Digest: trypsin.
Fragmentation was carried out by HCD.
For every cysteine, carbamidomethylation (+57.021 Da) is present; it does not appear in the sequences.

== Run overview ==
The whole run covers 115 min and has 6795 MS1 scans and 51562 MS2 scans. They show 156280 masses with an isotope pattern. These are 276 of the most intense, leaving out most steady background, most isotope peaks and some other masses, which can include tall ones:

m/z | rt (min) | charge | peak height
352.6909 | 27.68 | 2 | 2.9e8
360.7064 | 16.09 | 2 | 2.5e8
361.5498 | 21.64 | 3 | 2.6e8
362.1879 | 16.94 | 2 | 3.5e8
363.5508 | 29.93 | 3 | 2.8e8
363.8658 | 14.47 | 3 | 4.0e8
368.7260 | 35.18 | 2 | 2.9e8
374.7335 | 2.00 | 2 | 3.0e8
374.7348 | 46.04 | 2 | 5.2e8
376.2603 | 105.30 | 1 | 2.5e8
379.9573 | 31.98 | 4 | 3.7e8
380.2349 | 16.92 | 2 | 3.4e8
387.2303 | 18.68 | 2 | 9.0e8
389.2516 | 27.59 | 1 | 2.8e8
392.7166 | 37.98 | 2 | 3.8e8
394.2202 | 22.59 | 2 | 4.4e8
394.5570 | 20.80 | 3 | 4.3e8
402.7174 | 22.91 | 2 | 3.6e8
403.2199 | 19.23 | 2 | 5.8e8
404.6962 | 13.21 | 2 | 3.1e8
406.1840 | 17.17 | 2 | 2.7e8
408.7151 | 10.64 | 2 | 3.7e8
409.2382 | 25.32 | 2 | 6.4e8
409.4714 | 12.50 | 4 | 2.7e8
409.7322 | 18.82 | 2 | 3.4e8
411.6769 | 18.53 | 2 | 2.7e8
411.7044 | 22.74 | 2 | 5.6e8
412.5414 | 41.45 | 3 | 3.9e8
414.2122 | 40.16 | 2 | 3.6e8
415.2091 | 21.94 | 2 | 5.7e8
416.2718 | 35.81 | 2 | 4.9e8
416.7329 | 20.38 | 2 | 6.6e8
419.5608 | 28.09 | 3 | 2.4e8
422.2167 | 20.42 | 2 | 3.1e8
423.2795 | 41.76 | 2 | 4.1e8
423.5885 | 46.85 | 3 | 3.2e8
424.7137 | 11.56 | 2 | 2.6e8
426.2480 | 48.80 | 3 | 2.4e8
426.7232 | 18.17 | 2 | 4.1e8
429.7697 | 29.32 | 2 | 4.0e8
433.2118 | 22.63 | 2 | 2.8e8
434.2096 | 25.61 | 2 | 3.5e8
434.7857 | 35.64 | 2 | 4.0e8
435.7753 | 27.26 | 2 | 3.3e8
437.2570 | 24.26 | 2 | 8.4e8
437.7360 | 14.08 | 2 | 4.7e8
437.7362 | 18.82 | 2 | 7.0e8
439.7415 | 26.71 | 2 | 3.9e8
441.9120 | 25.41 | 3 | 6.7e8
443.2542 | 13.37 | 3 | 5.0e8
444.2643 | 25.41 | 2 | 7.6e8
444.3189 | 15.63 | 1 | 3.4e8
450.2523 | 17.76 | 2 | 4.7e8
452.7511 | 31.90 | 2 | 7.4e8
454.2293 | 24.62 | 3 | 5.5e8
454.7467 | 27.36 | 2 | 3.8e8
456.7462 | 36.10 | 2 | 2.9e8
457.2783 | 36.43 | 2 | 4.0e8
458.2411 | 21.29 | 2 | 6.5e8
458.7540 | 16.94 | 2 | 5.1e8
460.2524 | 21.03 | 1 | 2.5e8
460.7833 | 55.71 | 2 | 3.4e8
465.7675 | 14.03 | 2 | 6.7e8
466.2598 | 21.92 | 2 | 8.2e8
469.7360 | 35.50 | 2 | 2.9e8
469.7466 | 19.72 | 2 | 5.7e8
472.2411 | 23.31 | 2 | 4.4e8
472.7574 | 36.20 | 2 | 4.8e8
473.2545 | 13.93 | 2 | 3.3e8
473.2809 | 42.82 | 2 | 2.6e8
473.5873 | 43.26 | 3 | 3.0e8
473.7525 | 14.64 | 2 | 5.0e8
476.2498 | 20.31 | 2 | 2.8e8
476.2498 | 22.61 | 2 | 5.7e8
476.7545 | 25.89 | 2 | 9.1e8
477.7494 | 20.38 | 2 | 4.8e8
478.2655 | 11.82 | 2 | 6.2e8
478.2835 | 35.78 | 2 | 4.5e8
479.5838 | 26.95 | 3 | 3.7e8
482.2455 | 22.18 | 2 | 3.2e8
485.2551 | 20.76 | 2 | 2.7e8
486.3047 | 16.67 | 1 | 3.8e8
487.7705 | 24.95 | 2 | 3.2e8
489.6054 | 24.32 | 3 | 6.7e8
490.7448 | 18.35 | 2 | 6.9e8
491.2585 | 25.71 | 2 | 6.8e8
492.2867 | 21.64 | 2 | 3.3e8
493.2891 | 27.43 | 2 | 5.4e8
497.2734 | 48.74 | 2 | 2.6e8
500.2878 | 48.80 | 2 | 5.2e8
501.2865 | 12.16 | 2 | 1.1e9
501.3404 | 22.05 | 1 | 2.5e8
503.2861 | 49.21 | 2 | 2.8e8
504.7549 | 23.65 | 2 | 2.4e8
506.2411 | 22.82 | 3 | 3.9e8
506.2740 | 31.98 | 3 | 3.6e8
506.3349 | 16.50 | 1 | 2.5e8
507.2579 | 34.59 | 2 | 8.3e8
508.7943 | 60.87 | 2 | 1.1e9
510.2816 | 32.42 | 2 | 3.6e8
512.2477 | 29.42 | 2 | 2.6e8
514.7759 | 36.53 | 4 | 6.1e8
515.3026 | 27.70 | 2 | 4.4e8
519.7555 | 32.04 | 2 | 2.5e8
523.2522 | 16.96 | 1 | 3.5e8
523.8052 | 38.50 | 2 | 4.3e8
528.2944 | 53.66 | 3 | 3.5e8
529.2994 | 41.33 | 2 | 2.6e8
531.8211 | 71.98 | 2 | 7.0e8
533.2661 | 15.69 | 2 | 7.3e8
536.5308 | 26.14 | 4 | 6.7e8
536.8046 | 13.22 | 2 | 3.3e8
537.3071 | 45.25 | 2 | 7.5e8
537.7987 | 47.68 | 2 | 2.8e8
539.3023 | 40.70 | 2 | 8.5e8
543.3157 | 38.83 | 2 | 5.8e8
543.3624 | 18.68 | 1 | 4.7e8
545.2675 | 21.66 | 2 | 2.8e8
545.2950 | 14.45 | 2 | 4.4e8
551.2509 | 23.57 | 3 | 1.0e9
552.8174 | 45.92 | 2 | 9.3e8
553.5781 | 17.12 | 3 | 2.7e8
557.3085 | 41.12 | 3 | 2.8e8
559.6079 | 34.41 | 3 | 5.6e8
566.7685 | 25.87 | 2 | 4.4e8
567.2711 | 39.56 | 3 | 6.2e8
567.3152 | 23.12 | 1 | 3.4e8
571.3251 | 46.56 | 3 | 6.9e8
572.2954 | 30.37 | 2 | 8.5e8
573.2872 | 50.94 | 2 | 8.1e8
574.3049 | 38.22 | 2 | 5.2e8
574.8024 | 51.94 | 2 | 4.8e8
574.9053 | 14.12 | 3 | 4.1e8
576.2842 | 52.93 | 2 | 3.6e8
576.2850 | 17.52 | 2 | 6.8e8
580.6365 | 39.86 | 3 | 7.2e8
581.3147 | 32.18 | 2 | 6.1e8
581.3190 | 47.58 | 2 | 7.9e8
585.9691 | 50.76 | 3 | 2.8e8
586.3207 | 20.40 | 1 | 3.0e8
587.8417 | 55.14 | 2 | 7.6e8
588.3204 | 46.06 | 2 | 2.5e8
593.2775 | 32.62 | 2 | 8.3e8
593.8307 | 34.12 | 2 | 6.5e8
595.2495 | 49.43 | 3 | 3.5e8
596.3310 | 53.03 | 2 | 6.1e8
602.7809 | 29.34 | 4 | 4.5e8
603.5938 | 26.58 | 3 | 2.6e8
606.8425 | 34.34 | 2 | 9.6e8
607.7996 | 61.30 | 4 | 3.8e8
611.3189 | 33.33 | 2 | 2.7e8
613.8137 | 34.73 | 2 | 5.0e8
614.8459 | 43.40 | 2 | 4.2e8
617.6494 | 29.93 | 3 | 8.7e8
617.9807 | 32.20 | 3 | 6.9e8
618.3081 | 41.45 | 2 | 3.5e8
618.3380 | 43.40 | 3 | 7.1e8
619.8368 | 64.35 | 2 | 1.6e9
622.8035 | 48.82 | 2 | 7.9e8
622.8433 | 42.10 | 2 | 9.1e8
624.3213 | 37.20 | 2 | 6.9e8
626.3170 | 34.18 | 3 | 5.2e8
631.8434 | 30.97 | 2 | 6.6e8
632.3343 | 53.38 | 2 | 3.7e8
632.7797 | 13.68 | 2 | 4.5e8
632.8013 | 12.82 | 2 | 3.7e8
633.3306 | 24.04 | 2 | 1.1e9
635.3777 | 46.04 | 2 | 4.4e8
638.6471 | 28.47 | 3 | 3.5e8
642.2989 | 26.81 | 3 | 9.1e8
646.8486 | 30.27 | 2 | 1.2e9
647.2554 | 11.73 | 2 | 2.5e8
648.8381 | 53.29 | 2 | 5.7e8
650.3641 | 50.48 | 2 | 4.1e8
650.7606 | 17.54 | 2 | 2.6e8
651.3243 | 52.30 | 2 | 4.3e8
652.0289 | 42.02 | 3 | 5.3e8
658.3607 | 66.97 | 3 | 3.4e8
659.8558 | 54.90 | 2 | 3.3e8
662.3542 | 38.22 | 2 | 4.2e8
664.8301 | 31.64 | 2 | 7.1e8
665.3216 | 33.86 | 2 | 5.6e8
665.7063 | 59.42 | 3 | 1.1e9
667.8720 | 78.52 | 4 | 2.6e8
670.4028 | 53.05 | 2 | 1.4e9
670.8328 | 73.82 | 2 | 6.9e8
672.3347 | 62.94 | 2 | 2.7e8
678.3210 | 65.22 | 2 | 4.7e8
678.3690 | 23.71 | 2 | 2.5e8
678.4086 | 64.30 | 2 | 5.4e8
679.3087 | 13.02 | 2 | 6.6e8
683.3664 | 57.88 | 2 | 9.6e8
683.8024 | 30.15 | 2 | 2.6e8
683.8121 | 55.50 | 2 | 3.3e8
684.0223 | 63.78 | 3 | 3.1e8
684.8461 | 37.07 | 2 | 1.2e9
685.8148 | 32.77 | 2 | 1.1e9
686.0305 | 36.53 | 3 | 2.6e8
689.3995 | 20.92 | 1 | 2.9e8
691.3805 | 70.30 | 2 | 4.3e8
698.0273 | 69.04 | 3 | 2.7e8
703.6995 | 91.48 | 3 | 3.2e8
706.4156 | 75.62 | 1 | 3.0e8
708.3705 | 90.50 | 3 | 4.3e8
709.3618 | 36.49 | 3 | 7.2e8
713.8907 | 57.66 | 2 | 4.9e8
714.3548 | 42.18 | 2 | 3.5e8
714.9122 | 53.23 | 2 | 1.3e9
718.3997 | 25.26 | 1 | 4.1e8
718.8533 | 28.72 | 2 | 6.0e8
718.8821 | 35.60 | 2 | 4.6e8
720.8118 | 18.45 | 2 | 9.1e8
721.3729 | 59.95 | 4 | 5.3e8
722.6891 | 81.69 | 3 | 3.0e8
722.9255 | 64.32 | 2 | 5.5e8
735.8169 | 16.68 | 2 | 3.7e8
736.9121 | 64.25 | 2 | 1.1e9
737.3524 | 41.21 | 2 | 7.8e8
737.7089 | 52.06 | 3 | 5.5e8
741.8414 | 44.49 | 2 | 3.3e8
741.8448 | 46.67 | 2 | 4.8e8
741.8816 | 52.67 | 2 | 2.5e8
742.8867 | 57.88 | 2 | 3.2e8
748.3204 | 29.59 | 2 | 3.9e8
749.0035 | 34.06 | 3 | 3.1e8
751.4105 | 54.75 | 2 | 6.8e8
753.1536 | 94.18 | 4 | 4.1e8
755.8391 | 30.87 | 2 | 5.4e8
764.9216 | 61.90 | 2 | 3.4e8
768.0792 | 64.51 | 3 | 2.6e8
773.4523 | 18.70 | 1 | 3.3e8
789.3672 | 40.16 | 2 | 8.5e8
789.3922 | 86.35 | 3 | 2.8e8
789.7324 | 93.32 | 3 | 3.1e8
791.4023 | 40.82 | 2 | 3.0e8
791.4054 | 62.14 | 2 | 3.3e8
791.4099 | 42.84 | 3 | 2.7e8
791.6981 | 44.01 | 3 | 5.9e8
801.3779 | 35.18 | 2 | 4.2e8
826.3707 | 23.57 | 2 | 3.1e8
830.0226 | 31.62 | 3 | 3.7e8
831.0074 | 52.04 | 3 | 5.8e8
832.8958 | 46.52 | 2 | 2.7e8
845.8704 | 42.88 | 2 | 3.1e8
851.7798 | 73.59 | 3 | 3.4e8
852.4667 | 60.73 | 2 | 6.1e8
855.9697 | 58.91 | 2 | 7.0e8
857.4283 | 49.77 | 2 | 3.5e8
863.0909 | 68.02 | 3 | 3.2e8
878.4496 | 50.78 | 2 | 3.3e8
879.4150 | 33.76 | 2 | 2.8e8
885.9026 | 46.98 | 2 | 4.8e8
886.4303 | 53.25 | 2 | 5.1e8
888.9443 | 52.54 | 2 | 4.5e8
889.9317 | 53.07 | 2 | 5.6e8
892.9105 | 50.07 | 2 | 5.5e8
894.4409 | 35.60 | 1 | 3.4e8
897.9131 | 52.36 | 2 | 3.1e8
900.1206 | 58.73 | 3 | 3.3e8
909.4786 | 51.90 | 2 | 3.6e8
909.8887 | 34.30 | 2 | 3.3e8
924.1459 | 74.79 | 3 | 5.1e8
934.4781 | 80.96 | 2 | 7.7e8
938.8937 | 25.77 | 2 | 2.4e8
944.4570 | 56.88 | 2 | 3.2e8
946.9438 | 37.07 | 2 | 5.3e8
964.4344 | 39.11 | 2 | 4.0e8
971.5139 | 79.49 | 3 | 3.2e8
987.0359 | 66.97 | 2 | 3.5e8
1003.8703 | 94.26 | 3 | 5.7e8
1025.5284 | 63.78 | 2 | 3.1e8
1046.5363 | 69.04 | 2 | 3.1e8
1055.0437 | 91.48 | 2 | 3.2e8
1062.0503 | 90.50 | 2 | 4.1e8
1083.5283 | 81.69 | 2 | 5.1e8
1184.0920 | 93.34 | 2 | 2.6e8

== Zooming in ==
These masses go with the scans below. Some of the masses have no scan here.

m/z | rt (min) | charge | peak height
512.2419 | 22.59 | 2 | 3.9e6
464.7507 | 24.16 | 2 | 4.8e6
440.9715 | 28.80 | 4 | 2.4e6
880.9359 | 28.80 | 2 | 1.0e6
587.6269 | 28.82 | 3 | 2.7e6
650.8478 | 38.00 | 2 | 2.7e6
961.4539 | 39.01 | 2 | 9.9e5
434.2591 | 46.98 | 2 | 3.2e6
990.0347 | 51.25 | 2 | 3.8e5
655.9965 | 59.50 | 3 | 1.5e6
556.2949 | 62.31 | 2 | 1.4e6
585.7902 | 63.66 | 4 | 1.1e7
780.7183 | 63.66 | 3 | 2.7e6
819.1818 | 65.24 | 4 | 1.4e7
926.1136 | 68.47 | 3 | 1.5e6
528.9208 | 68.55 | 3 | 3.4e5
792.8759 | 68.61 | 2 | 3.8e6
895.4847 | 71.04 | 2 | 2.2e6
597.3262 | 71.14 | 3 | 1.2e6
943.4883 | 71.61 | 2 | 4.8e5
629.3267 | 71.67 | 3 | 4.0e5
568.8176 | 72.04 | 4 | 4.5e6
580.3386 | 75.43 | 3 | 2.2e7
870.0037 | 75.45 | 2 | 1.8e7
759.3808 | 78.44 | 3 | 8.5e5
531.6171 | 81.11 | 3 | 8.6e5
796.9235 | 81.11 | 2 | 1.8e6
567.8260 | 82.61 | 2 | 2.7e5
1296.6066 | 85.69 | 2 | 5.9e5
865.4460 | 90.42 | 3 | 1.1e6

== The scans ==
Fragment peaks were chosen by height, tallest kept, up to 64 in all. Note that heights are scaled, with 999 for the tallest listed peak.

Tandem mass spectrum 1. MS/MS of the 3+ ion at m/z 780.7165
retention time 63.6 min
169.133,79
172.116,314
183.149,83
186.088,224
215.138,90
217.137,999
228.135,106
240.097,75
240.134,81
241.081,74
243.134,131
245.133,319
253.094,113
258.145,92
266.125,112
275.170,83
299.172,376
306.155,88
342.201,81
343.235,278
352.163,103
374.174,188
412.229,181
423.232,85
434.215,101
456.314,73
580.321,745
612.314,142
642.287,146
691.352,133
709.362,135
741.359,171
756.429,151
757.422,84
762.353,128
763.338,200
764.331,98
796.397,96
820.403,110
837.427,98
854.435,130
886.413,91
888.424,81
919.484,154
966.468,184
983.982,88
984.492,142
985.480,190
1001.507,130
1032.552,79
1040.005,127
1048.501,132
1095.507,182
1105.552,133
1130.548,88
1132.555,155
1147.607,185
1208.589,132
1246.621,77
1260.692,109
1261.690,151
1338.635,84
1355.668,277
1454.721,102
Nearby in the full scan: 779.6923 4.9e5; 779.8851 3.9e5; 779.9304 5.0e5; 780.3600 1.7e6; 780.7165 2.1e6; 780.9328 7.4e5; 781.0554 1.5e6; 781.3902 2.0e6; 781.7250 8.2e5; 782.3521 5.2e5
Peptide call: MLEFIDHVFLEEQEPAHQK - almost certain, 99%
Peak labels:
* 215.138 = int. LE-CO
* 217.137 = a2
* 243.134 = int. LE
* 245.133 = b2
* 253.094 = int. DH
* 258.145 = y2-NH3
* 266.125 = int. HQ
* 275.170 = y2
* 306.155 = int. PAH
* 352.163 = int. DHV
* 374.174 = b3
* 412.229 = y3
* 434.215 = int. PAHQ
* 580.321 = y5
* 691.352 = y6-H2O
* 709.362 = y6
* 796.397 = y13++
* 820.403 = y7-NH3
* 837.427 = y7
* 886.413 = b7
* 966.468 = y8
* 983.982 = y16++
* 984.492 = y16++ isotope
* 985.480 = b8
* 1040.005 = y17-NH3++
* 1048.501 = y17++
* 1095.507 = y9
* 1132.555 = b9
* 1208.589 = y10
* 1338.635 = y11-NH3
* 1355.668 = y11
* 1454.721 = y12

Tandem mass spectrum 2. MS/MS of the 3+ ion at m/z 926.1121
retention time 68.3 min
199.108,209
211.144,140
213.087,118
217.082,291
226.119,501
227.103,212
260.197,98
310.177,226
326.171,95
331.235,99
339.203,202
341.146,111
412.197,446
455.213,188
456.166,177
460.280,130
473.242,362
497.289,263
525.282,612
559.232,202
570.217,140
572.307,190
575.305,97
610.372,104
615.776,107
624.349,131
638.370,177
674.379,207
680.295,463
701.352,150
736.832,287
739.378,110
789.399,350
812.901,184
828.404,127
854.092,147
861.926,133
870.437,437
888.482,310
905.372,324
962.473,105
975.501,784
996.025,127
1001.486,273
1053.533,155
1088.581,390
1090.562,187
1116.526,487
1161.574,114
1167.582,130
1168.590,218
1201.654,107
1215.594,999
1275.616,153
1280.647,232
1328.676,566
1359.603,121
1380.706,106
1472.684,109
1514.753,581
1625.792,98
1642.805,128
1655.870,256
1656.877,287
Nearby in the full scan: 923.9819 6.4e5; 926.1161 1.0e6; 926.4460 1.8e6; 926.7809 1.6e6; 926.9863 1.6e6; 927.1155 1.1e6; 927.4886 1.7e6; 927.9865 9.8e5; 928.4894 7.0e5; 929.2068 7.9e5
Peptide call: SEPENDNPTHPDIELISVDVDEALK - almost certain, 99%
Peak labels:
* 217.082 = b2
* 260.197 = y2
* 326.171 = int. PDI
* 331.235 = y3
* 341.146 = int. PEN
* 455.213 = int. PDIE
* 460.280 = y4
* 570.217 = int. PENDN
* 575.305 = y5
* 674.379 = y6
* 789.399 = y7
* 854.092 = y23+++
* 888.482 = y8
* 975.501 = y9
* 996.025 = y18++
* 1088.581 = y10
* 1167.582 = y21++
* 1201.654 = y11
* 1280.647 = y23++
* 1655.870 = y15
* 1656.877 = y15 isotope

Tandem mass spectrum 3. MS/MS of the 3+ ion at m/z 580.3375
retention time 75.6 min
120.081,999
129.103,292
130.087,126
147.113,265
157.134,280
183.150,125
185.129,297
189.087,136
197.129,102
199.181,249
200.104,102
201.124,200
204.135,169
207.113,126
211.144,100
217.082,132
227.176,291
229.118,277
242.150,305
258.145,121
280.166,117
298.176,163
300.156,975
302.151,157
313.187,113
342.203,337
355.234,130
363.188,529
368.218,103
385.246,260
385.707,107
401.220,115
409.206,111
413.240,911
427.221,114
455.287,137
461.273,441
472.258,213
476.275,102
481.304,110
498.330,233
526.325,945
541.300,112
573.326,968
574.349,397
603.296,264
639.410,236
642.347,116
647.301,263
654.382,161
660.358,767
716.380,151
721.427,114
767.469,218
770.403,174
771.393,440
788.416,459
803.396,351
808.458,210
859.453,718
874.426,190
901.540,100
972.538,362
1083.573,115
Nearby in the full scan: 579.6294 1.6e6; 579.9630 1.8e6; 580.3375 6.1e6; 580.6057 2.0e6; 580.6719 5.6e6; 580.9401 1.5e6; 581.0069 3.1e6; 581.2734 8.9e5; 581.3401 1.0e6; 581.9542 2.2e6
Peptide call: IADLLIQLAQSPLSEK - almost certain, 99%
Peak labels:
* 129.103 = y1-H2O
* 130.087 = y1-NH3
* 147.113 = y1
* 157.134 = a2
* 183.150 = int. PL-CO
* 185.129 = b2
* 189.087 = int. SE-CO
* 199.181 = int. LL-CO
* 200.104 = int. AQ
* 201.124 = int. LS
* 211.144 = int. PL
* 217.082 = int. SE
* 227.176 = int. LL
* 229.118 = int. DL
* 242.150 = int. IQ
* 258.145 = y2-H2O
* 280.166 = int. SPL-H2O
* 298.176 = int. SPL
* 300.156 = b3
* 313.187 = int. QLA
* 342.203 = int. DLL
* 355.234 = int. LIQ
* 363.188 = y3
* 385.246 = a4
* 385.707 = y7-H2O++
* 413.240 = b4
* 427.221 = int. PLSE
* 455.287 = int. DLLI
* 476.275 = y4
* 498.330 = a5
* 526.325 = b5
* 573.326 = y5
* 639.410 = b6
* 642.347 = y6-H2O
* 660.358 = y6
* 767.469 = b7
* 770.403 = y7-H2O
* 771.393 = y7-NH3
* 788.416 = y7
* 859.453 = y8
* 972.538 = y9
* 1083.573 = y10-NH3

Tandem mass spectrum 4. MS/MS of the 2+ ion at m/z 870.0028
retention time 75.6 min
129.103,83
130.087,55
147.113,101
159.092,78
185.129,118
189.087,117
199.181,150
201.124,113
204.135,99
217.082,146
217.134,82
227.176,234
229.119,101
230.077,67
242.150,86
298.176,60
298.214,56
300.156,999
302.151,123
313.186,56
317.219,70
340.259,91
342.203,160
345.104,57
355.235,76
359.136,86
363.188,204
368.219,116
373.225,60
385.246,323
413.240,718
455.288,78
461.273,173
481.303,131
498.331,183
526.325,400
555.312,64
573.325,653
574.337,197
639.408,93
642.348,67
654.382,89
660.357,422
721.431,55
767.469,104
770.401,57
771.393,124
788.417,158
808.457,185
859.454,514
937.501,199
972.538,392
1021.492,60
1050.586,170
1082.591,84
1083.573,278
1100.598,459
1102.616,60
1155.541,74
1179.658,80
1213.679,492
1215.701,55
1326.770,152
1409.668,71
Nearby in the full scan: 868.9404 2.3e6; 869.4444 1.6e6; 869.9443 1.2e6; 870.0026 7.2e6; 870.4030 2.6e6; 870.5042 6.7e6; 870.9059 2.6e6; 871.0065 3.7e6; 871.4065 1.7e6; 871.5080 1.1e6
Same neutral mass as scan 3, at another charge and at about the same time. Shared peaks include scan 3's b7, y1, y3, y5, y6, y7, y8 and y9.
Peptide call: IADLLIQLAQSPLSEK - almost certain, 99%
Peak labels:
* 129.103 = y1-H2O
* 130.087 = y1-NH3
* 147.113 = y1
* 185.129 = b2
* 189.087 = int. SE-CO
* 199.181 = int. LL-CO
* 201.124 = int. LS
* 217.082 = int. SE
* 227.176 = int. LL
* 229.119 = int. DL
* 242.150 = int. IQ
* 298.176 = int. SPL
* 300.156 = b3
* 313.186 = int. QLA
* 340.259 = int. LLI
* 342.203 = int. DLL
* 355.235 = int. LIQ
* 363.188 = y3
* 385.246 = a4
* 413.240 = b4
* 455.288 = int. DLLI
* 498.331 = a5
* 526.325 = b5
* 555.312 = y5-H2O
* 573.325 = y5
* 639.408 = b6
* 642.348 = y6-H2O
* 660.357 = y6
* 767.469 = b7
* 770.401 = y7-H2O
* 771.393 = y7-NH3
* 788.417 = y7
* 859.454 = y8
* 972.538 = y9
* 1082.591 = y10-H2O
* 1083.573 = y10-NH3
* 1100.598 = y10
* 1213.679 = y11
* 1326.770 = y12

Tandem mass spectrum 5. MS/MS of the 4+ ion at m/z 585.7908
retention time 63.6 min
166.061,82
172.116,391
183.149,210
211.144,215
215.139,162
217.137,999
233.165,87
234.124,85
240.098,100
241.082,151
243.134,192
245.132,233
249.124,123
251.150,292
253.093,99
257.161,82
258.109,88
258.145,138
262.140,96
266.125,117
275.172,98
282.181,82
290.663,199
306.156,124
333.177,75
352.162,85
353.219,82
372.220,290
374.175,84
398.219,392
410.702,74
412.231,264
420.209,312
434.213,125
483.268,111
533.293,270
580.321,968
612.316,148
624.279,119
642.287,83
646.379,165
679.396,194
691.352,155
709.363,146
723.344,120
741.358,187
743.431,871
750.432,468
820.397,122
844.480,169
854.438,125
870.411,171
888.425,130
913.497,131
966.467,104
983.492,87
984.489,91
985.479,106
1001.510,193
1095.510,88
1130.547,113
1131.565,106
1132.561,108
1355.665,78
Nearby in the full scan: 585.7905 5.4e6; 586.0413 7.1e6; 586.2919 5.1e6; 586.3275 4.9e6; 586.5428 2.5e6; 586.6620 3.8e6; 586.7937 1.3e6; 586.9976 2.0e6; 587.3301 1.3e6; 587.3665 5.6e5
The same neutral mass as scan 1, at another charge and at about the same time. The peaks in common include scan 1's b9, y2, y3, y5, y6, y8, y9 and y11.
Peptide call: MLEFIDHVFLEEQEPAHQK - almost certain, 99%
Peak labels:
* 217.137 = a2
* 245.132 = b2
* 257.161 = y2-H2O
* 258.145 = y2-NH3
* 275.172 = y2
* 290.663 = y5++
* 306.156 = int. PAH
* 352.162 = int. DHV
* 374.175 = b3
* 410.702 = y7-NH3++
* 412.231 = y3
* 434.213 = int. PAHQ
* 483.268 = y4
* 580.321 = y5
* 691.352 = y6-H2O
* 709.363 = y6
* 820.397 = y7-NH3
* 966.467 = y8
* 985.479 = b8
* 1095.510 = y9
* 1132.561 = b9
* 1355.665 = y11
Likely also present: IHFPLAAYTPLISADK, 3+, precursor 586.33. Ions: b2 251.150, y2 262.140, y3 333.177, b3 398.219, y4 420.209, y5 533.293, y6 646.379, b6 679.396, y7 743.431, b7 750.432, y8 844.480, b8 913.497

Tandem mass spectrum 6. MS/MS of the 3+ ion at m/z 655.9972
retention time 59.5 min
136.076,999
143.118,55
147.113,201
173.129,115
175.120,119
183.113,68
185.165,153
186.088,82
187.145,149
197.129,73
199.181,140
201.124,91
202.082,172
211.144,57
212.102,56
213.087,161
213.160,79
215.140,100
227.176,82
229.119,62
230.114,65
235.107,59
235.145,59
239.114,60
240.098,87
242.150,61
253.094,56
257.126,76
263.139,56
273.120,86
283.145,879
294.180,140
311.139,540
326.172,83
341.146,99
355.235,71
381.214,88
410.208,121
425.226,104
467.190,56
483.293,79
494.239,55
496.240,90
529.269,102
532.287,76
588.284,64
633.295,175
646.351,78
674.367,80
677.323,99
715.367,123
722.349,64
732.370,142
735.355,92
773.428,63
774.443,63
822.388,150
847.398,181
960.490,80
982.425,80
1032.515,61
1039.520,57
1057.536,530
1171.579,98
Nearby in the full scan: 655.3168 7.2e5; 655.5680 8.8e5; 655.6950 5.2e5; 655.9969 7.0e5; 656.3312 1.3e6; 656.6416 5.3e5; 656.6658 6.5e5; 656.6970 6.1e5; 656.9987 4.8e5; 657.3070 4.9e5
Peptide call: FYVLSNANPLDVHDFSK - almost certain, 99%
Peak labels:
* 136.076 = imm. Y
* 147.113 = y1
* 173.129 = int. LS-CO
* 183.113 = int. LS-H2O
* 185.165 = int. VL-CO
* 186.088 = int. NA
* 201.124 = int. LS
* 202.082 = int. SN
* 211.144 = int. PL
* 212.102 = int. NP
* 213.160 = int. VL
* 229.119 = int. LD
* 235.107 = int. FS
* 235.145 = int. YV-CO
* 253.094 = int. HD
* 263.139 = int. YV
* 273.120 = int. SNA
* 283.145 = a2
* 311.139 = b2
* 326.172 = int. PLD
* 381.214 = y3
* 410.208 = b3
* 467.190 = int. DVHD
* 496.240 = y4
* 529.269 = y9++
* 633.295 = y5
* 677.323 = int. PLDVHD
* 722.349 = y13++
* 732.370 = y6
* 847.398 = y7
* 960.490 = y8
* 1039.520 = y9-H2O
* 1057.536 = y9
* 1171.579 = y10

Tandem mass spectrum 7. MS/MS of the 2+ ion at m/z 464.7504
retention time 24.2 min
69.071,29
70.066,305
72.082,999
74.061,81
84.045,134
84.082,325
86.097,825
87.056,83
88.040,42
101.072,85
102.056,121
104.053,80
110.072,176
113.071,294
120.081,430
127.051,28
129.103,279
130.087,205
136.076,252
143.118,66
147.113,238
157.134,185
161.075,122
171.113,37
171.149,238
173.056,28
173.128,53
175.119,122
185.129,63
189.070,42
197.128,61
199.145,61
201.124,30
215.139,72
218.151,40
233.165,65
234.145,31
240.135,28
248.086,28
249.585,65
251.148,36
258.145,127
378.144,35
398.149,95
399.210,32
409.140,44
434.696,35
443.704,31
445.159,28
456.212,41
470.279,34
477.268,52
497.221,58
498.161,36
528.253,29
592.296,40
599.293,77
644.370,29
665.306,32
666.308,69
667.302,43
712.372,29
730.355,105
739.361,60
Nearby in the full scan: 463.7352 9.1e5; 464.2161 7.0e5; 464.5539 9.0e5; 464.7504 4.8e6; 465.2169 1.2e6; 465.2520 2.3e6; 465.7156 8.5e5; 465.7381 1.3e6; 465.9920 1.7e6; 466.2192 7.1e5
Peptide call: VVMEHVSK - about even, 40%; alternatively something else - about even, 60%
Peak labels:
* 72.082 = imm. V
* 84.045 = imm. E-H2O
* 84.082 = imm. K-NH3
* 102.056 = imm. E
* 104.053 = imm. M
* 110.072 = imm. H
* 129.103 = y1-H2O
* 130.087 = y1-NH3
* 147.113 = y1
* 171.149 = a2
* 199.145 = b2
* 234.145 = y2
* 398.149 = int. MEH
* 470.279 = y4
* 497.221 = int. VMEH
* 730.355 = y6

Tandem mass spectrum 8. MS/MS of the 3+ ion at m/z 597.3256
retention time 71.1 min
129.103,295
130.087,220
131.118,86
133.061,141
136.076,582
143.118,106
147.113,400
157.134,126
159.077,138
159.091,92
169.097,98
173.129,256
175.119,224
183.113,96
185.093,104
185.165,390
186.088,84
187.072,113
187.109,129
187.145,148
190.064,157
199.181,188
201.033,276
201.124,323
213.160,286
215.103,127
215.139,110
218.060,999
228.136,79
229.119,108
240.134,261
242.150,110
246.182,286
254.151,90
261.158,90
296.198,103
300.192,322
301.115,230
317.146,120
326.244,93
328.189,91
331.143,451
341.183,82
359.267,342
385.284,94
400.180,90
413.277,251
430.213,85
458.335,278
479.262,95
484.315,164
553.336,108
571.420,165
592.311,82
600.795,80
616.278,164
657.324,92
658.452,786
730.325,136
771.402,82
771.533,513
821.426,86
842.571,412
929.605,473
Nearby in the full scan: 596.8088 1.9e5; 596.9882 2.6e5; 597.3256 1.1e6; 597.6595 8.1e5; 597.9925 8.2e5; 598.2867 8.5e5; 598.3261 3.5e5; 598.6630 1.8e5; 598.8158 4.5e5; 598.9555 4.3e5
Peptide call: GCIVDANMSALSLVIVK - almost certain, 99%
Peak labels:
* 129.103 = y1-H2O
* 130.087 = y1-NH3
* 147.113 = y1
* 159.077 = int. SA
* 173.129 = int. LS-CO
* 183.113 = int. LS-H2O
* 185.165 = int. IV-CO
* 186.088 = int. AN
* 187.072 = int. DA
* 187.109 = int. VD-CO
* 190.064 = a2
* 201.124 = int. LS
* 213.160 = int. IV
* 215.103 = int. VD
* 218.060 = b2
* 246.182 = y2
* 300.192 = int. SLV
* 301.115 = int. DAN
* 326.244 = int. LVI
* 328.189 = int. IVD
* 331.143 = b3
* 359.267 = y3
* 400.180 = int. VDAN
* 413.277 = y8-NH3++
* 430.213 = b4
* 458.335 = y4
* 571.420 = y5
* 616.278 = b6
* 658.452 = y6
* 730.325 = b7
* 771.533 = y7
* 842.571 = y8
* 929.605 = y9

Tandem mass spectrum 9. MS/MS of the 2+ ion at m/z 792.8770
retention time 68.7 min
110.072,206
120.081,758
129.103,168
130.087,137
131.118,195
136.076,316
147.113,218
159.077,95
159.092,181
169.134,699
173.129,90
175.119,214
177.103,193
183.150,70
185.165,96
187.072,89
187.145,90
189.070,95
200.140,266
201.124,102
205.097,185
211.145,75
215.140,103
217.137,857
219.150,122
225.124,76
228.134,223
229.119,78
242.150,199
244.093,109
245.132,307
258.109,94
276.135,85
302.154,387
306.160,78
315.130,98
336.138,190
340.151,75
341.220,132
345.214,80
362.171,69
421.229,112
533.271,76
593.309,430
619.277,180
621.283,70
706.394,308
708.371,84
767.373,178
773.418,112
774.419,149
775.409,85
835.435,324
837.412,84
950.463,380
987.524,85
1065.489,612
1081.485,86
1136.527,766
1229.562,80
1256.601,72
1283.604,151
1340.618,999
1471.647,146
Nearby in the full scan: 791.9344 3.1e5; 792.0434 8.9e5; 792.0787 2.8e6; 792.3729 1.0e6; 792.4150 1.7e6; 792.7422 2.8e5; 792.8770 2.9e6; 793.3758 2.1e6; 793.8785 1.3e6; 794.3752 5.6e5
Peptide call: IMGFADDEISSIMR - almost certain, 99%
Peak labels:
* 120.081 = imm. F
* 173.129 = int. IS-CO
* 175.119 = y1
* 177.103 = int. GF-CO
* 189.070 = int. MG
* 201.124 = int. IS
* 205.097 = int. GF
* 217.137 = a2
* 245.132 = b2
* 276.135 = int. GFA
* 302.154 = b3
* 306.160 = y2
* 336.138 = int. MGF
* 593.309 = y5
* 706.394 = y6
* 835.435 = y7
* 950.463 = y8
* 1065.489 = y9
* 1136.527 = y10
* 1283.604 = y11
* 1340.618 = y12
* 1471.647 = y13
Likely also present: DAGAQTFNINIFDEEGAAQYAK, 3+, precursor 791.71. Ions: y1 147.113, b2 187.072, b3 244.093, b4 315.130, y7 708.371, y8 837.412, y10 1081.485

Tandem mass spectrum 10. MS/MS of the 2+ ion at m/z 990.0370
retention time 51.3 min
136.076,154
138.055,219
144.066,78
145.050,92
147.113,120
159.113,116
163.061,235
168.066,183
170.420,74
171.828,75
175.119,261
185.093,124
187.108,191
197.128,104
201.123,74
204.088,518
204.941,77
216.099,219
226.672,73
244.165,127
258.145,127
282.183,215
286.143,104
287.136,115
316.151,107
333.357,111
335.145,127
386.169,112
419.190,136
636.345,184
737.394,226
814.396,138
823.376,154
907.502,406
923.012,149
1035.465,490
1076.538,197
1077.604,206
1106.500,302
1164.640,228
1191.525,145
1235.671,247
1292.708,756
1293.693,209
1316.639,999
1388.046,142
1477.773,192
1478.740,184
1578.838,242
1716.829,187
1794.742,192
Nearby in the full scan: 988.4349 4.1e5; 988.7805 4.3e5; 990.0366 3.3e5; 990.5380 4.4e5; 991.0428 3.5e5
Peptide call: SVLTTGQGASAVGLTAYVQR - almost certain, 99%
Peak labels:
* 136.076 = imm. Y
* 159.113 = a2
* 175.119 = y1
* 187.108 = b2
* 216.099 = int. GAS
* 258.145 = int. SAV
* 282.183 = b3-H2O
* 287.136 = int. TGQ
* 636.345 = y5
* 737.394 = y6
* 907.502 = y8
* 1077.604 = y10
* 1164.640 = y11
* 1235.671 = y12
* 1292.708 = y13
* 1477.773 = y15
* 1578.838 = y16

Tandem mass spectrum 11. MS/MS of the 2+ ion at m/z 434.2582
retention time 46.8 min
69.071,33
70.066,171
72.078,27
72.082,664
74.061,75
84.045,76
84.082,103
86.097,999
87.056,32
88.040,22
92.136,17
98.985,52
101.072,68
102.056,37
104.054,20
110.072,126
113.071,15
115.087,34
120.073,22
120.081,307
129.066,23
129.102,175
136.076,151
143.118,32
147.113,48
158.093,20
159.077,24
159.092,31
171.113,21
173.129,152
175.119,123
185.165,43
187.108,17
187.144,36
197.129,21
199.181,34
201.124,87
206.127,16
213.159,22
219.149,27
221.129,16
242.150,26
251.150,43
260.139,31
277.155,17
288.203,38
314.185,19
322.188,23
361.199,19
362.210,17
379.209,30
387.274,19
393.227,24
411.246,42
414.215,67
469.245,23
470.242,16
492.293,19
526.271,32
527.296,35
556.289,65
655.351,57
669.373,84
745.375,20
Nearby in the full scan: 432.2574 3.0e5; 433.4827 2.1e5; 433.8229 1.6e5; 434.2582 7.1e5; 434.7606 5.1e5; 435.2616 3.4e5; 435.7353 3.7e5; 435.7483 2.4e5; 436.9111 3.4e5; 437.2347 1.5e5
Peptide call: no peptide assigned

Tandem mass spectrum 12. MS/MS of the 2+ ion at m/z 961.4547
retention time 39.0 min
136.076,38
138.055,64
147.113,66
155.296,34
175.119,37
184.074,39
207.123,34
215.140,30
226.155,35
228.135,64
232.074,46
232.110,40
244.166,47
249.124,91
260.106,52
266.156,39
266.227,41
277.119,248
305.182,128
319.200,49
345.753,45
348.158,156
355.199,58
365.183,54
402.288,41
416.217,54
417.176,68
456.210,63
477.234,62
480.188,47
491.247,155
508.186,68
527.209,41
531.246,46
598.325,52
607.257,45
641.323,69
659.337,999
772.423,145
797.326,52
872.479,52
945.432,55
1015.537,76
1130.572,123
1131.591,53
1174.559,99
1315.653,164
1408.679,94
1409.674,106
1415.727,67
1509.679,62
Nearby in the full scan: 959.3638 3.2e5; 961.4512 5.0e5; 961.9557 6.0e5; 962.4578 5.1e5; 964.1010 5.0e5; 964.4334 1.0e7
Peptide call: FEACVGQDGSVIPAGETGK - almost certain, 99%
Peak labels:
* 147.113 = y1
* 232.074 = int. AC
* 232.110 = int. CV-CO
* 249.124 = a2
* 260.106 = int. CV
* 277.119 = b2
* 305.182 = y3
* 348.158 = b3
* 416.217 = y4-H2O
* 456.210 = int. PAGET
* 480.188 = a4
* 491.247 = y5
* 508.186 = b4
* 607.257 = b5
* 641.323 = y7-H2O
* 659.337 = y7
* 772.423 = y8
* 1015.537 = y11
* 1130.572 = y12
* 1315.653 = y14

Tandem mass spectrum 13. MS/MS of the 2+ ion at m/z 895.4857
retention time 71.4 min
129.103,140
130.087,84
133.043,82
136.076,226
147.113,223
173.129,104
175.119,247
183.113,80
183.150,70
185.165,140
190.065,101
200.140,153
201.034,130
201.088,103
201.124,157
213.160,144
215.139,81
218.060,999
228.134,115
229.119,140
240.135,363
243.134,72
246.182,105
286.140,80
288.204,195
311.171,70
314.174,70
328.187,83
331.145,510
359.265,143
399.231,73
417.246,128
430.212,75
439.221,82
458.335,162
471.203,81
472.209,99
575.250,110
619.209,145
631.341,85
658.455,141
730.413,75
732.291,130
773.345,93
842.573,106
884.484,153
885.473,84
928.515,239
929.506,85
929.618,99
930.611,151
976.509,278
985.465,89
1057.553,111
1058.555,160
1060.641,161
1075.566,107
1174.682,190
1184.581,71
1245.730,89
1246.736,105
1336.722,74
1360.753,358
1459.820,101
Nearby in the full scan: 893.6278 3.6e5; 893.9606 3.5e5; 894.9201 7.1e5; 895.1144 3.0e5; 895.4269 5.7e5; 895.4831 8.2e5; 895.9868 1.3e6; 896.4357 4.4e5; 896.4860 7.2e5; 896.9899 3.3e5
Same neutral mass as scan 8, in a different charge state and at about the same time. The peaks in common include that scan's b3, b4, y1, y2, y3, y4, y6 and y8.
Peptide call: GCIVDANMSALSLVIVK - almost certain, 99%
Peak labels:
* 129.103 = y1-H2O
* 130.087 = y1-NH3
* 133.043 = imm. C(cam)
* 147.113 = y1
* 190.065 = a2
* 218.060 = b2
* 246.182 = y2
* 286.140 = int. VDA
* 328.187 = int. IVD
* 331.145 = b3
* 359.265 = y3
* 430.212 = b4
* 458.335 = y4
* 658.455 = y6
* 730.413 = y14++
* 842.573 = y8
* 1060.641 = y10
* 1174.682 = y11
* 1245.730 = y12
* 1246.736 = y12 isotope
* 1360.753 = y13
* 1459.820 = y14

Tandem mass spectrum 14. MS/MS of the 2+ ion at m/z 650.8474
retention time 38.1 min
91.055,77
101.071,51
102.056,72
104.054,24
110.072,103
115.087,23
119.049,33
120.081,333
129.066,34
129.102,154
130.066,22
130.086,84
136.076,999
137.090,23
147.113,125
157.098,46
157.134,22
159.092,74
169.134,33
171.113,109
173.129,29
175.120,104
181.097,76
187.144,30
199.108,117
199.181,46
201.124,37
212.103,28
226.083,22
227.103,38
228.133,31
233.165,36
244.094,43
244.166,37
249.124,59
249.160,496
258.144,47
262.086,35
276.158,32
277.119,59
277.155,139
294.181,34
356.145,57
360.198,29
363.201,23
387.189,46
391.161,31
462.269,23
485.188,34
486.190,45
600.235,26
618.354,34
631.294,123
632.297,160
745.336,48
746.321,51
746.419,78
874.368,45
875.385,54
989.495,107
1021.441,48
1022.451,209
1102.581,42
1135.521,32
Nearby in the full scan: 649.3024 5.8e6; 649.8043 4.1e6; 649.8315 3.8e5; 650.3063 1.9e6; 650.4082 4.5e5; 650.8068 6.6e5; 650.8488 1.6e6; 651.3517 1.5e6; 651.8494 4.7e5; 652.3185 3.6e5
Peptide call: PTINEGAGVVTSR - highly likely, 90%
Peak labels:
* 102.056 = imm. E
* 171.113 = a2
* 175.120 = y1
* 181.097 = b2-H2O
* 199.108 = b2
* 294.181 = b3-H2O
* 363.201 = y3
* 462.269 = y4
* 618.354 = y6
* 746.419 = y8
* 989.495 = y10
* 1102.581 = y11

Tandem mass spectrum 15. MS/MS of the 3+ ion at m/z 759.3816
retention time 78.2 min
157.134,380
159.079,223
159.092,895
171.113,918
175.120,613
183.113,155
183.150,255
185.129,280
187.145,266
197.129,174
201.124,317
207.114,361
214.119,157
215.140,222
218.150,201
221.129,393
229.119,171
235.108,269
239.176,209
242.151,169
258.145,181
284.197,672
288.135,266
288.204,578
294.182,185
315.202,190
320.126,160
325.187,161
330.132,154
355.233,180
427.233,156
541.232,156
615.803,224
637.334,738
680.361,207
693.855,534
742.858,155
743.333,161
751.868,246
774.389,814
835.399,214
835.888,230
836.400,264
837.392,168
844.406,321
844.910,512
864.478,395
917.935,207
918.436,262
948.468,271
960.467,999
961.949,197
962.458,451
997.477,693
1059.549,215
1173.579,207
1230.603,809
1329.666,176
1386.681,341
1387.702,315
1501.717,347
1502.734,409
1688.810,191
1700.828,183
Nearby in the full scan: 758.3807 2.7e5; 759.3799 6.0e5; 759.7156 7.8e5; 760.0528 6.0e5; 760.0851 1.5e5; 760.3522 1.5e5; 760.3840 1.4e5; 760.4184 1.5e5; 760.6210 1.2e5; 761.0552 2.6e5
Peptide call: VAIASFWDGVGNVWHGYELR - almost certain, 99%
Peak labels:
* 157.134 = int. AI-CO
* 159.092 = imm. W
* 171.113 = b2
* 175.120 = y1
* 185.129 = int. AI
* 207.114 = int. SF-CO
* 214.119 = int. NV
* 235.108 = int. SF
* 284.197 = b3
* 288.204 = y2
* 355.233 = b4
* 615.803 = y10++
* 637.334 = y5
* 693.855 = y12++
* 742.858 = y13-NH3++
* 774.389 = y6
* 835.399 = y14-H2O++
* 835.888 = y14-NH3++
* 844.406 = y14++
* 844.910 = y14++ isotope
* 917.935 = y15++
* 918.436 = y15++ isotope
* 960.467 = y7
* 1059.549 = y8
* 1173.579 = y9
* 1230.603 = y10
* 1329.666 = y11
* 1386.681 = y12
* 1501.717 = y13
* 1502.734 = b14

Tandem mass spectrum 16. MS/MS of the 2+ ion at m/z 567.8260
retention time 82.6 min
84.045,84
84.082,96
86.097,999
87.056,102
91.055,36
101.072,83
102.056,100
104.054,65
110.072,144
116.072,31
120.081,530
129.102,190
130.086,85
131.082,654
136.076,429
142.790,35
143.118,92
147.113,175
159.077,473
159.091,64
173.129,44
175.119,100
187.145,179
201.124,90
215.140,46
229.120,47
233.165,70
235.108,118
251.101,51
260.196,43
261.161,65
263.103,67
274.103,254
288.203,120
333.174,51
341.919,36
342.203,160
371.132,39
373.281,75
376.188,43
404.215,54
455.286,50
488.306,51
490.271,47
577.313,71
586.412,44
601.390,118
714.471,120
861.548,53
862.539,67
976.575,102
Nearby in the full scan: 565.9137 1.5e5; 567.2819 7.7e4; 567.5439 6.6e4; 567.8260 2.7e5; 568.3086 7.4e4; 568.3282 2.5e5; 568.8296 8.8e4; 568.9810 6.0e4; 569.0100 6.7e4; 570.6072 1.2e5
Peptide call: SADFLLDLLK - almost certain, 99%
Peak labels:
* 84.082 = imm. K-NH3
* 86.097 = imm. L/I
* 120.081 = imm. F
* 129.102 = y1-H2O
* 130.086 = y1-NH3
* 131.082 = a2
* 147.113 = y1
* 159.077 = b2
* 201.124 = int. LD-CO
* 229.120 = int. LD
* 233.165 = int. FL-CO
* 235.108 = int. DF-CO
* 260.196 = y2
* 261.161 = int. FL
* 263.103 = int. DF
* 274.103 = b3
* 342.203 = int. LLD
* 373.281 = y3
* 376.188 = int. DFL
* 455.286 = int. LLDL
* 488.306 = y4
* 601.390 = y5
* 714.471 = y6
* 861.548 = y7
* 976.575 = y8

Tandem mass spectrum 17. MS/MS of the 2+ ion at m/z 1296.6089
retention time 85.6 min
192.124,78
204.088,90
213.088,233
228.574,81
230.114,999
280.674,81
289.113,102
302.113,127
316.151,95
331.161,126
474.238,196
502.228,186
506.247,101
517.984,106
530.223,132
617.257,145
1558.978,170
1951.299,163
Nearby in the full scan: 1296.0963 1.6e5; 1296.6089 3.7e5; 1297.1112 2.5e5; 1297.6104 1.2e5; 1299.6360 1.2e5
Peptide call: TQCDLCGVKFTRGPENYFSPSK with an M+1 precursor - about even, 60%; alternatively something else - about even, 40%
Peak labels:
* 213.088 = b2-NH3
* 230.114 = b2

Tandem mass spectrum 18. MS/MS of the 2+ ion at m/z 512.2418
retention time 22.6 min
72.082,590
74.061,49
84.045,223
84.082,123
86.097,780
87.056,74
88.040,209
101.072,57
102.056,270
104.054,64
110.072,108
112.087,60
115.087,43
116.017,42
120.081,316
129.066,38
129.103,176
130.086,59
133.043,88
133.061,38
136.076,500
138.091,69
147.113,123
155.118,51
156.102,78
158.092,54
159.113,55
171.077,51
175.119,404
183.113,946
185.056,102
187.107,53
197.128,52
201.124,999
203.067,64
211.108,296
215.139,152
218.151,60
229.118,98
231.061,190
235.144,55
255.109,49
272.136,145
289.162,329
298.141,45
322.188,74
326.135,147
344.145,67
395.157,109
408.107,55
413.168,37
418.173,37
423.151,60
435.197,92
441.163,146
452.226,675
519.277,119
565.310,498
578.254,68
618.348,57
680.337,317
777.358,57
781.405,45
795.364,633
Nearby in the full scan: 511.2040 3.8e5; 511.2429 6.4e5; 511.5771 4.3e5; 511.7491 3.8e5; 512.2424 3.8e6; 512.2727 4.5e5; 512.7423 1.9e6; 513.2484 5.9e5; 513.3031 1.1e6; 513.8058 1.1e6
Peptide call: EVDDLYNR - almost certain, 99%
Peak labels:
* 72.082 = imm. V
* 84.045 = imm. E-H2O
* 86.097 = imm. L/I
* 87.056 = imm. N
* 88.040 = imm. D
* 102.056 = a1
* 112.087 = imm. R-NH3
* 136.076 = imm. Y
* 158.092 = y1-NH3
* 175.119 = y1
* 201.124 = a2
* 203.067 = int. DD-CO
* 211.108 = b2-H2O
* 229.118 = b2
* 231.061 = int. DD
* 272.136 = y2-NH3
* 289.162 = y2
* 326.135 = b3-H2O
* 344.145 = b3
* 435.197 = y3-NH3
* 441.163 = b4-H2O
* 452.226 = y3
* 565.310 = y4
* 680.337 = y5
* 777.358 = y6-H2O
* 795.364 = y6

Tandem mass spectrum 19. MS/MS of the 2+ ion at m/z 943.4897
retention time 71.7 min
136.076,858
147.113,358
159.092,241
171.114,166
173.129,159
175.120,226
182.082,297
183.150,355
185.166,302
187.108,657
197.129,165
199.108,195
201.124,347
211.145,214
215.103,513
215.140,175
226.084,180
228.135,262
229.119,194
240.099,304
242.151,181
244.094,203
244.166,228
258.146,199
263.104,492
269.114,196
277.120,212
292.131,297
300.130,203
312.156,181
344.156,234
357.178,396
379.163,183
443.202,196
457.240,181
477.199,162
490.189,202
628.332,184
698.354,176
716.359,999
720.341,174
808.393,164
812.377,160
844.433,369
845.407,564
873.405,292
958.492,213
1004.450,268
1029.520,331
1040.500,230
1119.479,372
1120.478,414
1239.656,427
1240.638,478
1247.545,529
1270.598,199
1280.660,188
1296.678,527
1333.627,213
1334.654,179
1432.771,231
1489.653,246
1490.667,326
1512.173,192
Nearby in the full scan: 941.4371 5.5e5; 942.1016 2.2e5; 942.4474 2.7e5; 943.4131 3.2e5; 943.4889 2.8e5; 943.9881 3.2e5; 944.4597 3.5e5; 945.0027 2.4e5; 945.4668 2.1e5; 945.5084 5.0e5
Peptide call: DVFDLGPIALEPAESANK - highly likely, 90%
Peak labels:
* 147.113 = y1
* 187.108 = a2
* 215.103 = b2
* 344.156 = b3-H2O
* 477.199 = b4
* 698.354 = y7-H2O
* 716.359 = y7
* 845.407 = y8
* 958.492 = y9
* 1029.520 = y10
* 1239.656 = y12
* 1296.678 = y13

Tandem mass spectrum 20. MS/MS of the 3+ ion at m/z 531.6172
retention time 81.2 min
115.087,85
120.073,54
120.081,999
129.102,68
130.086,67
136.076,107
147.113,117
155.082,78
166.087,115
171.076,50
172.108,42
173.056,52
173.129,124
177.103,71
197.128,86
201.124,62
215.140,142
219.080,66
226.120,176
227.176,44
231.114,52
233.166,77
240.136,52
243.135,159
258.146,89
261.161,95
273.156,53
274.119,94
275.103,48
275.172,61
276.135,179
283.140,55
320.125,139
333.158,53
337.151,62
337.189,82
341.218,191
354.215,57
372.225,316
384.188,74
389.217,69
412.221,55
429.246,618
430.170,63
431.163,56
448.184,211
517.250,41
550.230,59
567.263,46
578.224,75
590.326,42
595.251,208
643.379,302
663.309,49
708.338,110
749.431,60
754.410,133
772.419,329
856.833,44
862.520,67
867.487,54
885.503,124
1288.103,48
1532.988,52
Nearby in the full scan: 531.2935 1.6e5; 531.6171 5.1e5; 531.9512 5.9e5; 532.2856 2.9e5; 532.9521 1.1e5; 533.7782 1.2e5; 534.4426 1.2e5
Peptide call: DGFQFLLEITGPQK - almost certain, 99%
Peak labels:
* 120.081 = imm. F
* 129.102 = y1-H2O
* 130.086 = y1-NH3
* 147.113 = y1
* 155.082 = int. GP
* 173.056 = b2
* 197.128 = int. IT-H2O
* 215.140 = int. IT
* 226.120 = int. PQ
* 227.176 = int. LL
* 233.166 = int. FL-CO
* 243.135 = int. LE
* 258.146 = y2-NH3
* 261.161 = int. FL
* 275.172 = y2
* 276.135 = int. FQ
* 283.140 = int. GPQ
* 320.125 = b3
* 333.158 = int. GFQ
* 354.215 = y3-H2O
* 372.225 = y3
* 384.188 = int. TGPQ
* 389.217 = int. QFL
* 412.221 = y4-NH3
* 429.246 = y4
* 430.170 = b4-H2O
* 448.184 = b4
* 578.224 = b5-NH3
* 595.251 = b5
* 643.379 = y6
* 708.338 = b6
* 754.410 = y7-H2O
* 772.419 = y7
* 867.487 = y8-H2O
* 885.503 = y8

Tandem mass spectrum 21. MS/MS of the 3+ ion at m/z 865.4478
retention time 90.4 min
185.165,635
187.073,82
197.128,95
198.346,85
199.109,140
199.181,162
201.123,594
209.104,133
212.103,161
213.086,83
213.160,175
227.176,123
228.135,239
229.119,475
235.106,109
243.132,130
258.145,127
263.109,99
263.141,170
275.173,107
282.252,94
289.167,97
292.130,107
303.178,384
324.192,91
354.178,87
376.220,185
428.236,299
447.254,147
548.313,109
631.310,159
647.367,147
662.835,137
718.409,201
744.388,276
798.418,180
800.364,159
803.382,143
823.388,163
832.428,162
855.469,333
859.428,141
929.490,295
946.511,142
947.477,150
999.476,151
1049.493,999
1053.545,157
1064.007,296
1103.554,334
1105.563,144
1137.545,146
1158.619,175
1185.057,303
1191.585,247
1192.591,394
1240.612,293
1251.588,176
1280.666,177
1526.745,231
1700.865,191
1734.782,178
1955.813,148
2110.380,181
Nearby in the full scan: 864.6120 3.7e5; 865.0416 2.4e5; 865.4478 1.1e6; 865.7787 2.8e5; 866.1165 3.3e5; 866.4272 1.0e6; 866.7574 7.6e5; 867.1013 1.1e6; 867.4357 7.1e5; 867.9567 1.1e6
Peptide call: VINDNFGIIEGLMTTVHAVTATQK + a sodium ion in place of a proton (+21.982 Da) (site open) - about even, 40%; alternatively something else - about even, 60%
Peak labels:
* 185.165 = a2
* 213.160 = b2
* 258.145 = y2-NH3
* 275.173 = y2
* 324.192 = y6++
* 376.220 = y3
* 428.236 = y8++
* 447.254 = y4
* 548.313 = y5
* 647.367 = y6
* 718.409 = y7
* 832.428 = y23+++
* 855.469 = y8
* 859.428 = parent-H2O+++
* 946.511 = y18++
* 1137.545 = b10
* 1191.585 = y22++

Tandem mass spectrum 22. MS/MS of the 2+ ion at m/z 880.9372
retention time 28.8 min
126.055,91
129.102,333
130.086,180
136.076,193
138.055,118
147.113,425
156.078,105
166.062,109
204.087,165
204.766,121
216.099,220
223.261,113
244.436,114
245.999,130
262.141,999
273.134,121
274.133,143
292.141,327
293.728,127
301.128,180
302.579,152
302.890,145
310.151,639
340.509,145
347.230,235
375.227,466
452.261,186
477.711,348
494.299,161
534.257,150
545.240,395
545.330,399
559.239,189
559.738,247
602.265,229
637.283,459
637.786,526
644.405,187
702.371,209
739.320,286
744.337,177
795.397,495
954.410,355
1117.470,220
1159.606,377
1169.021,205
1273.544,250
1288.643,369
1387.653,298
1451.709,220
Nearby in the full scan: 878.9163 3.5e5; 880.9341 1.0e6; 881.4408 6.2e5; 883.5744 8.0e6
Peptide call: ATHYEHSQYVGLLDK - almost certain, 99%
Peak labels:
* 129.102 = y1-H2O
* 130.086 = y1-NH3
* 136.076 = imm. Y
* 147.113 = y1
* 216.099 = int. SQ
* 262.141 = y2
* 273.134 = int. HY-CO
* 292.141 = b3-H2O
* 301.128 = int. HY
* 310.151 = b3
* 375.227 = y3
* 477.711 = b8++
* 545.330 = y5
* 559.239 = b9++
* 559.738 = b9++ isotope
* 602.265 = b5
* 637.283 = b11++
* 637.786 = b11++ isotope
* 644.405 = y6
* 739.320 = b6
* 954.410 = b8
* 1117.470 = b9
* 1159.606 = y10
* 1273.544 = b11
* 1288.643 = y11
* 1451.709 = y12

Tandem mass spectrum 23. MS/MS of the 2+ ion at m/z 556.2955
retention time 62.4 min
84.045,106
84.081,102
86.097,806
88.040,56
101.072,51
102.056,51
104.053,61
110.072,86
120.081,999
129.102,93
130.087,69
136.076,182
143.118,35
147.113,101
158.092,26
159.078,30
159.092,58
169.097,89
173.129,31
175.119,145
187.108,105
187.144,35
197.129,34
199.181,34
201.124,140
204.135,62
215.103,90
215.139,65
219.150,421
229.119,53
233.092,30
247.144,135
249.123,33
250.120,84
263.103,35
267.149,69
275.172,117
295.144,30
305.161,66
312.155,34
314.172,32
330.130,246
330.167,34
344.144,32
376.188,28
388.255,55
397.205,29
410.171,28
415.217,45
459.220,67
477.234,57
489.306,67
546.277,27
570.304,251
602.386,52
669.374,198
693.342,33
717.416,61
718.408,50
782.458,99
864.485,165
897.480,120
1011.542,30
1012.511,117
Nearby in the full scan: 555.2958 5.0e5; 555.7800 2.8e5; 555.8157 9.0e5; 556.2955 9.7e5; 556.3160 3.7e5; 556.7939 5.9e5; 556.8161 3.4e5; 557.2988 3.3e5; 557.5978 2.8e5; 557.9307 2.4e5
Peptide call: VDDLVTFFR - almost certain, 99%
Peak labels:
* 86.097 = imm. L/I
* 88.040 = imm. D
* 120.081 = imm. F
* 158.092 = y1-NH3
* 173.129 = int. VT-CO
* 175.119 = y1
* 187.108 = a2
* 201.124 = int. VT
* 215.103 = b2
* 229.119 = int. DL
* 249.123 = int. TF
* 267.149 = int. FF-CO
* 295.144 = int. FF
* 305.161 = y2-NH3
* 330.130 = b3
* 344.144 = int. DDL
* 570.304 = y4
* 669.374 = y5
* 782.458 = y6
* 897.480 = y7
* 1012.511 = y8

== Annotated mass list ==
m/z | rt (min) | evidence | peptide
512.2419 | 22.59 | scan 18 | EVDDLYNR
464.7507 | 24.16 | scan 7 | VVMEHVSK (only a guess)
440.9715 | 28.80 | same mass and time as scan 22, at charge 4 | ATHYEHSQYVGLLDK
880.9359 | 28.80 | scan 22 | ATHYEHSQYVGLLDK
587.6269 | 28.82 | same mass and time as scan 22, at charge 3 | ATHYEHSQYVGLLDK
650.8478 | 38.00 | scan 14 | PTINEGAGVVTSR
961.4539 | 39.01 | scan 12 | FEACVGQDGSVIPAGETGK
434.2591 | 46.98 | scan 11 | no label
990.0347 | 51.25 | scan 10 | SVLTTGQGASAVGLTAYVQR
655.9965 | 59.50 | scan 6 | FYVLSNANPLDVHDFSK
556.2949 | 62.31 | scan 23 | VDDLVTFFR
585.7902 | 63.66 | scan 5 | MLEFIDHVFLEEQEPAHQK
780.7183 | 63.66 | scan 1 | MLEFIDHVFLEEQEPAHQK
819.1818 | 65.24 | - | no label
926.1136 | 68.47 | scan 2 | SEPENDNPTHPDIELISVDVDEALK
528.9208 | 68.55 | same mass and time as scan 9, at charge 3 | IMGFADDEISSIMR
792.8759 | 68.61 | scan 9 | IMGFADDEISSIMR
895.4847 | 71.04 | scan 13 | GCIVDANMSALSLVIVK
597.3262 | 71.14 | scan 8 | GCIVDANMSALSLVIVK
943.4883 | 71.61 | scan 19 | DVFDLGPIALEPAESANK
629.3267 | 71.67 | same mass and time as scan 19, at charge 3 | DVFDLGPIALEPAESANK
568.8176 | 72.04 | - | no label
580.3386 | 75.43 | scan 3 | IADLLIQLAQSPLSEK
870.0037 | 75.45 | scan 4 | IADLLIQLAQSPLSEK
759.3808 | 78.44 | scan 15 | VAIASFWDGVGNVWHGYELR
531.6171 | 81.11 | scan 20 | DGFQFLLEITGPQK
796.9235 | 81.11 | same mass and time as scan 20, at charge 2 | DGFQFLLEITGPQK
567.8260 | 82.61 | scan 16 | SADFLLDLLK
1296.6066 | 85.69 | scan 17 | TQCDLCGVKFTRGPENYFSPSK with an M+1 precursor (uncertain)
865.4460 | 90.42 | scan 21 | VINDNFGIIEGLMTTVHAVTATQK and a sodium ion in place of a proton (+21.982 Da), position not fixed by the fragments (only a guess)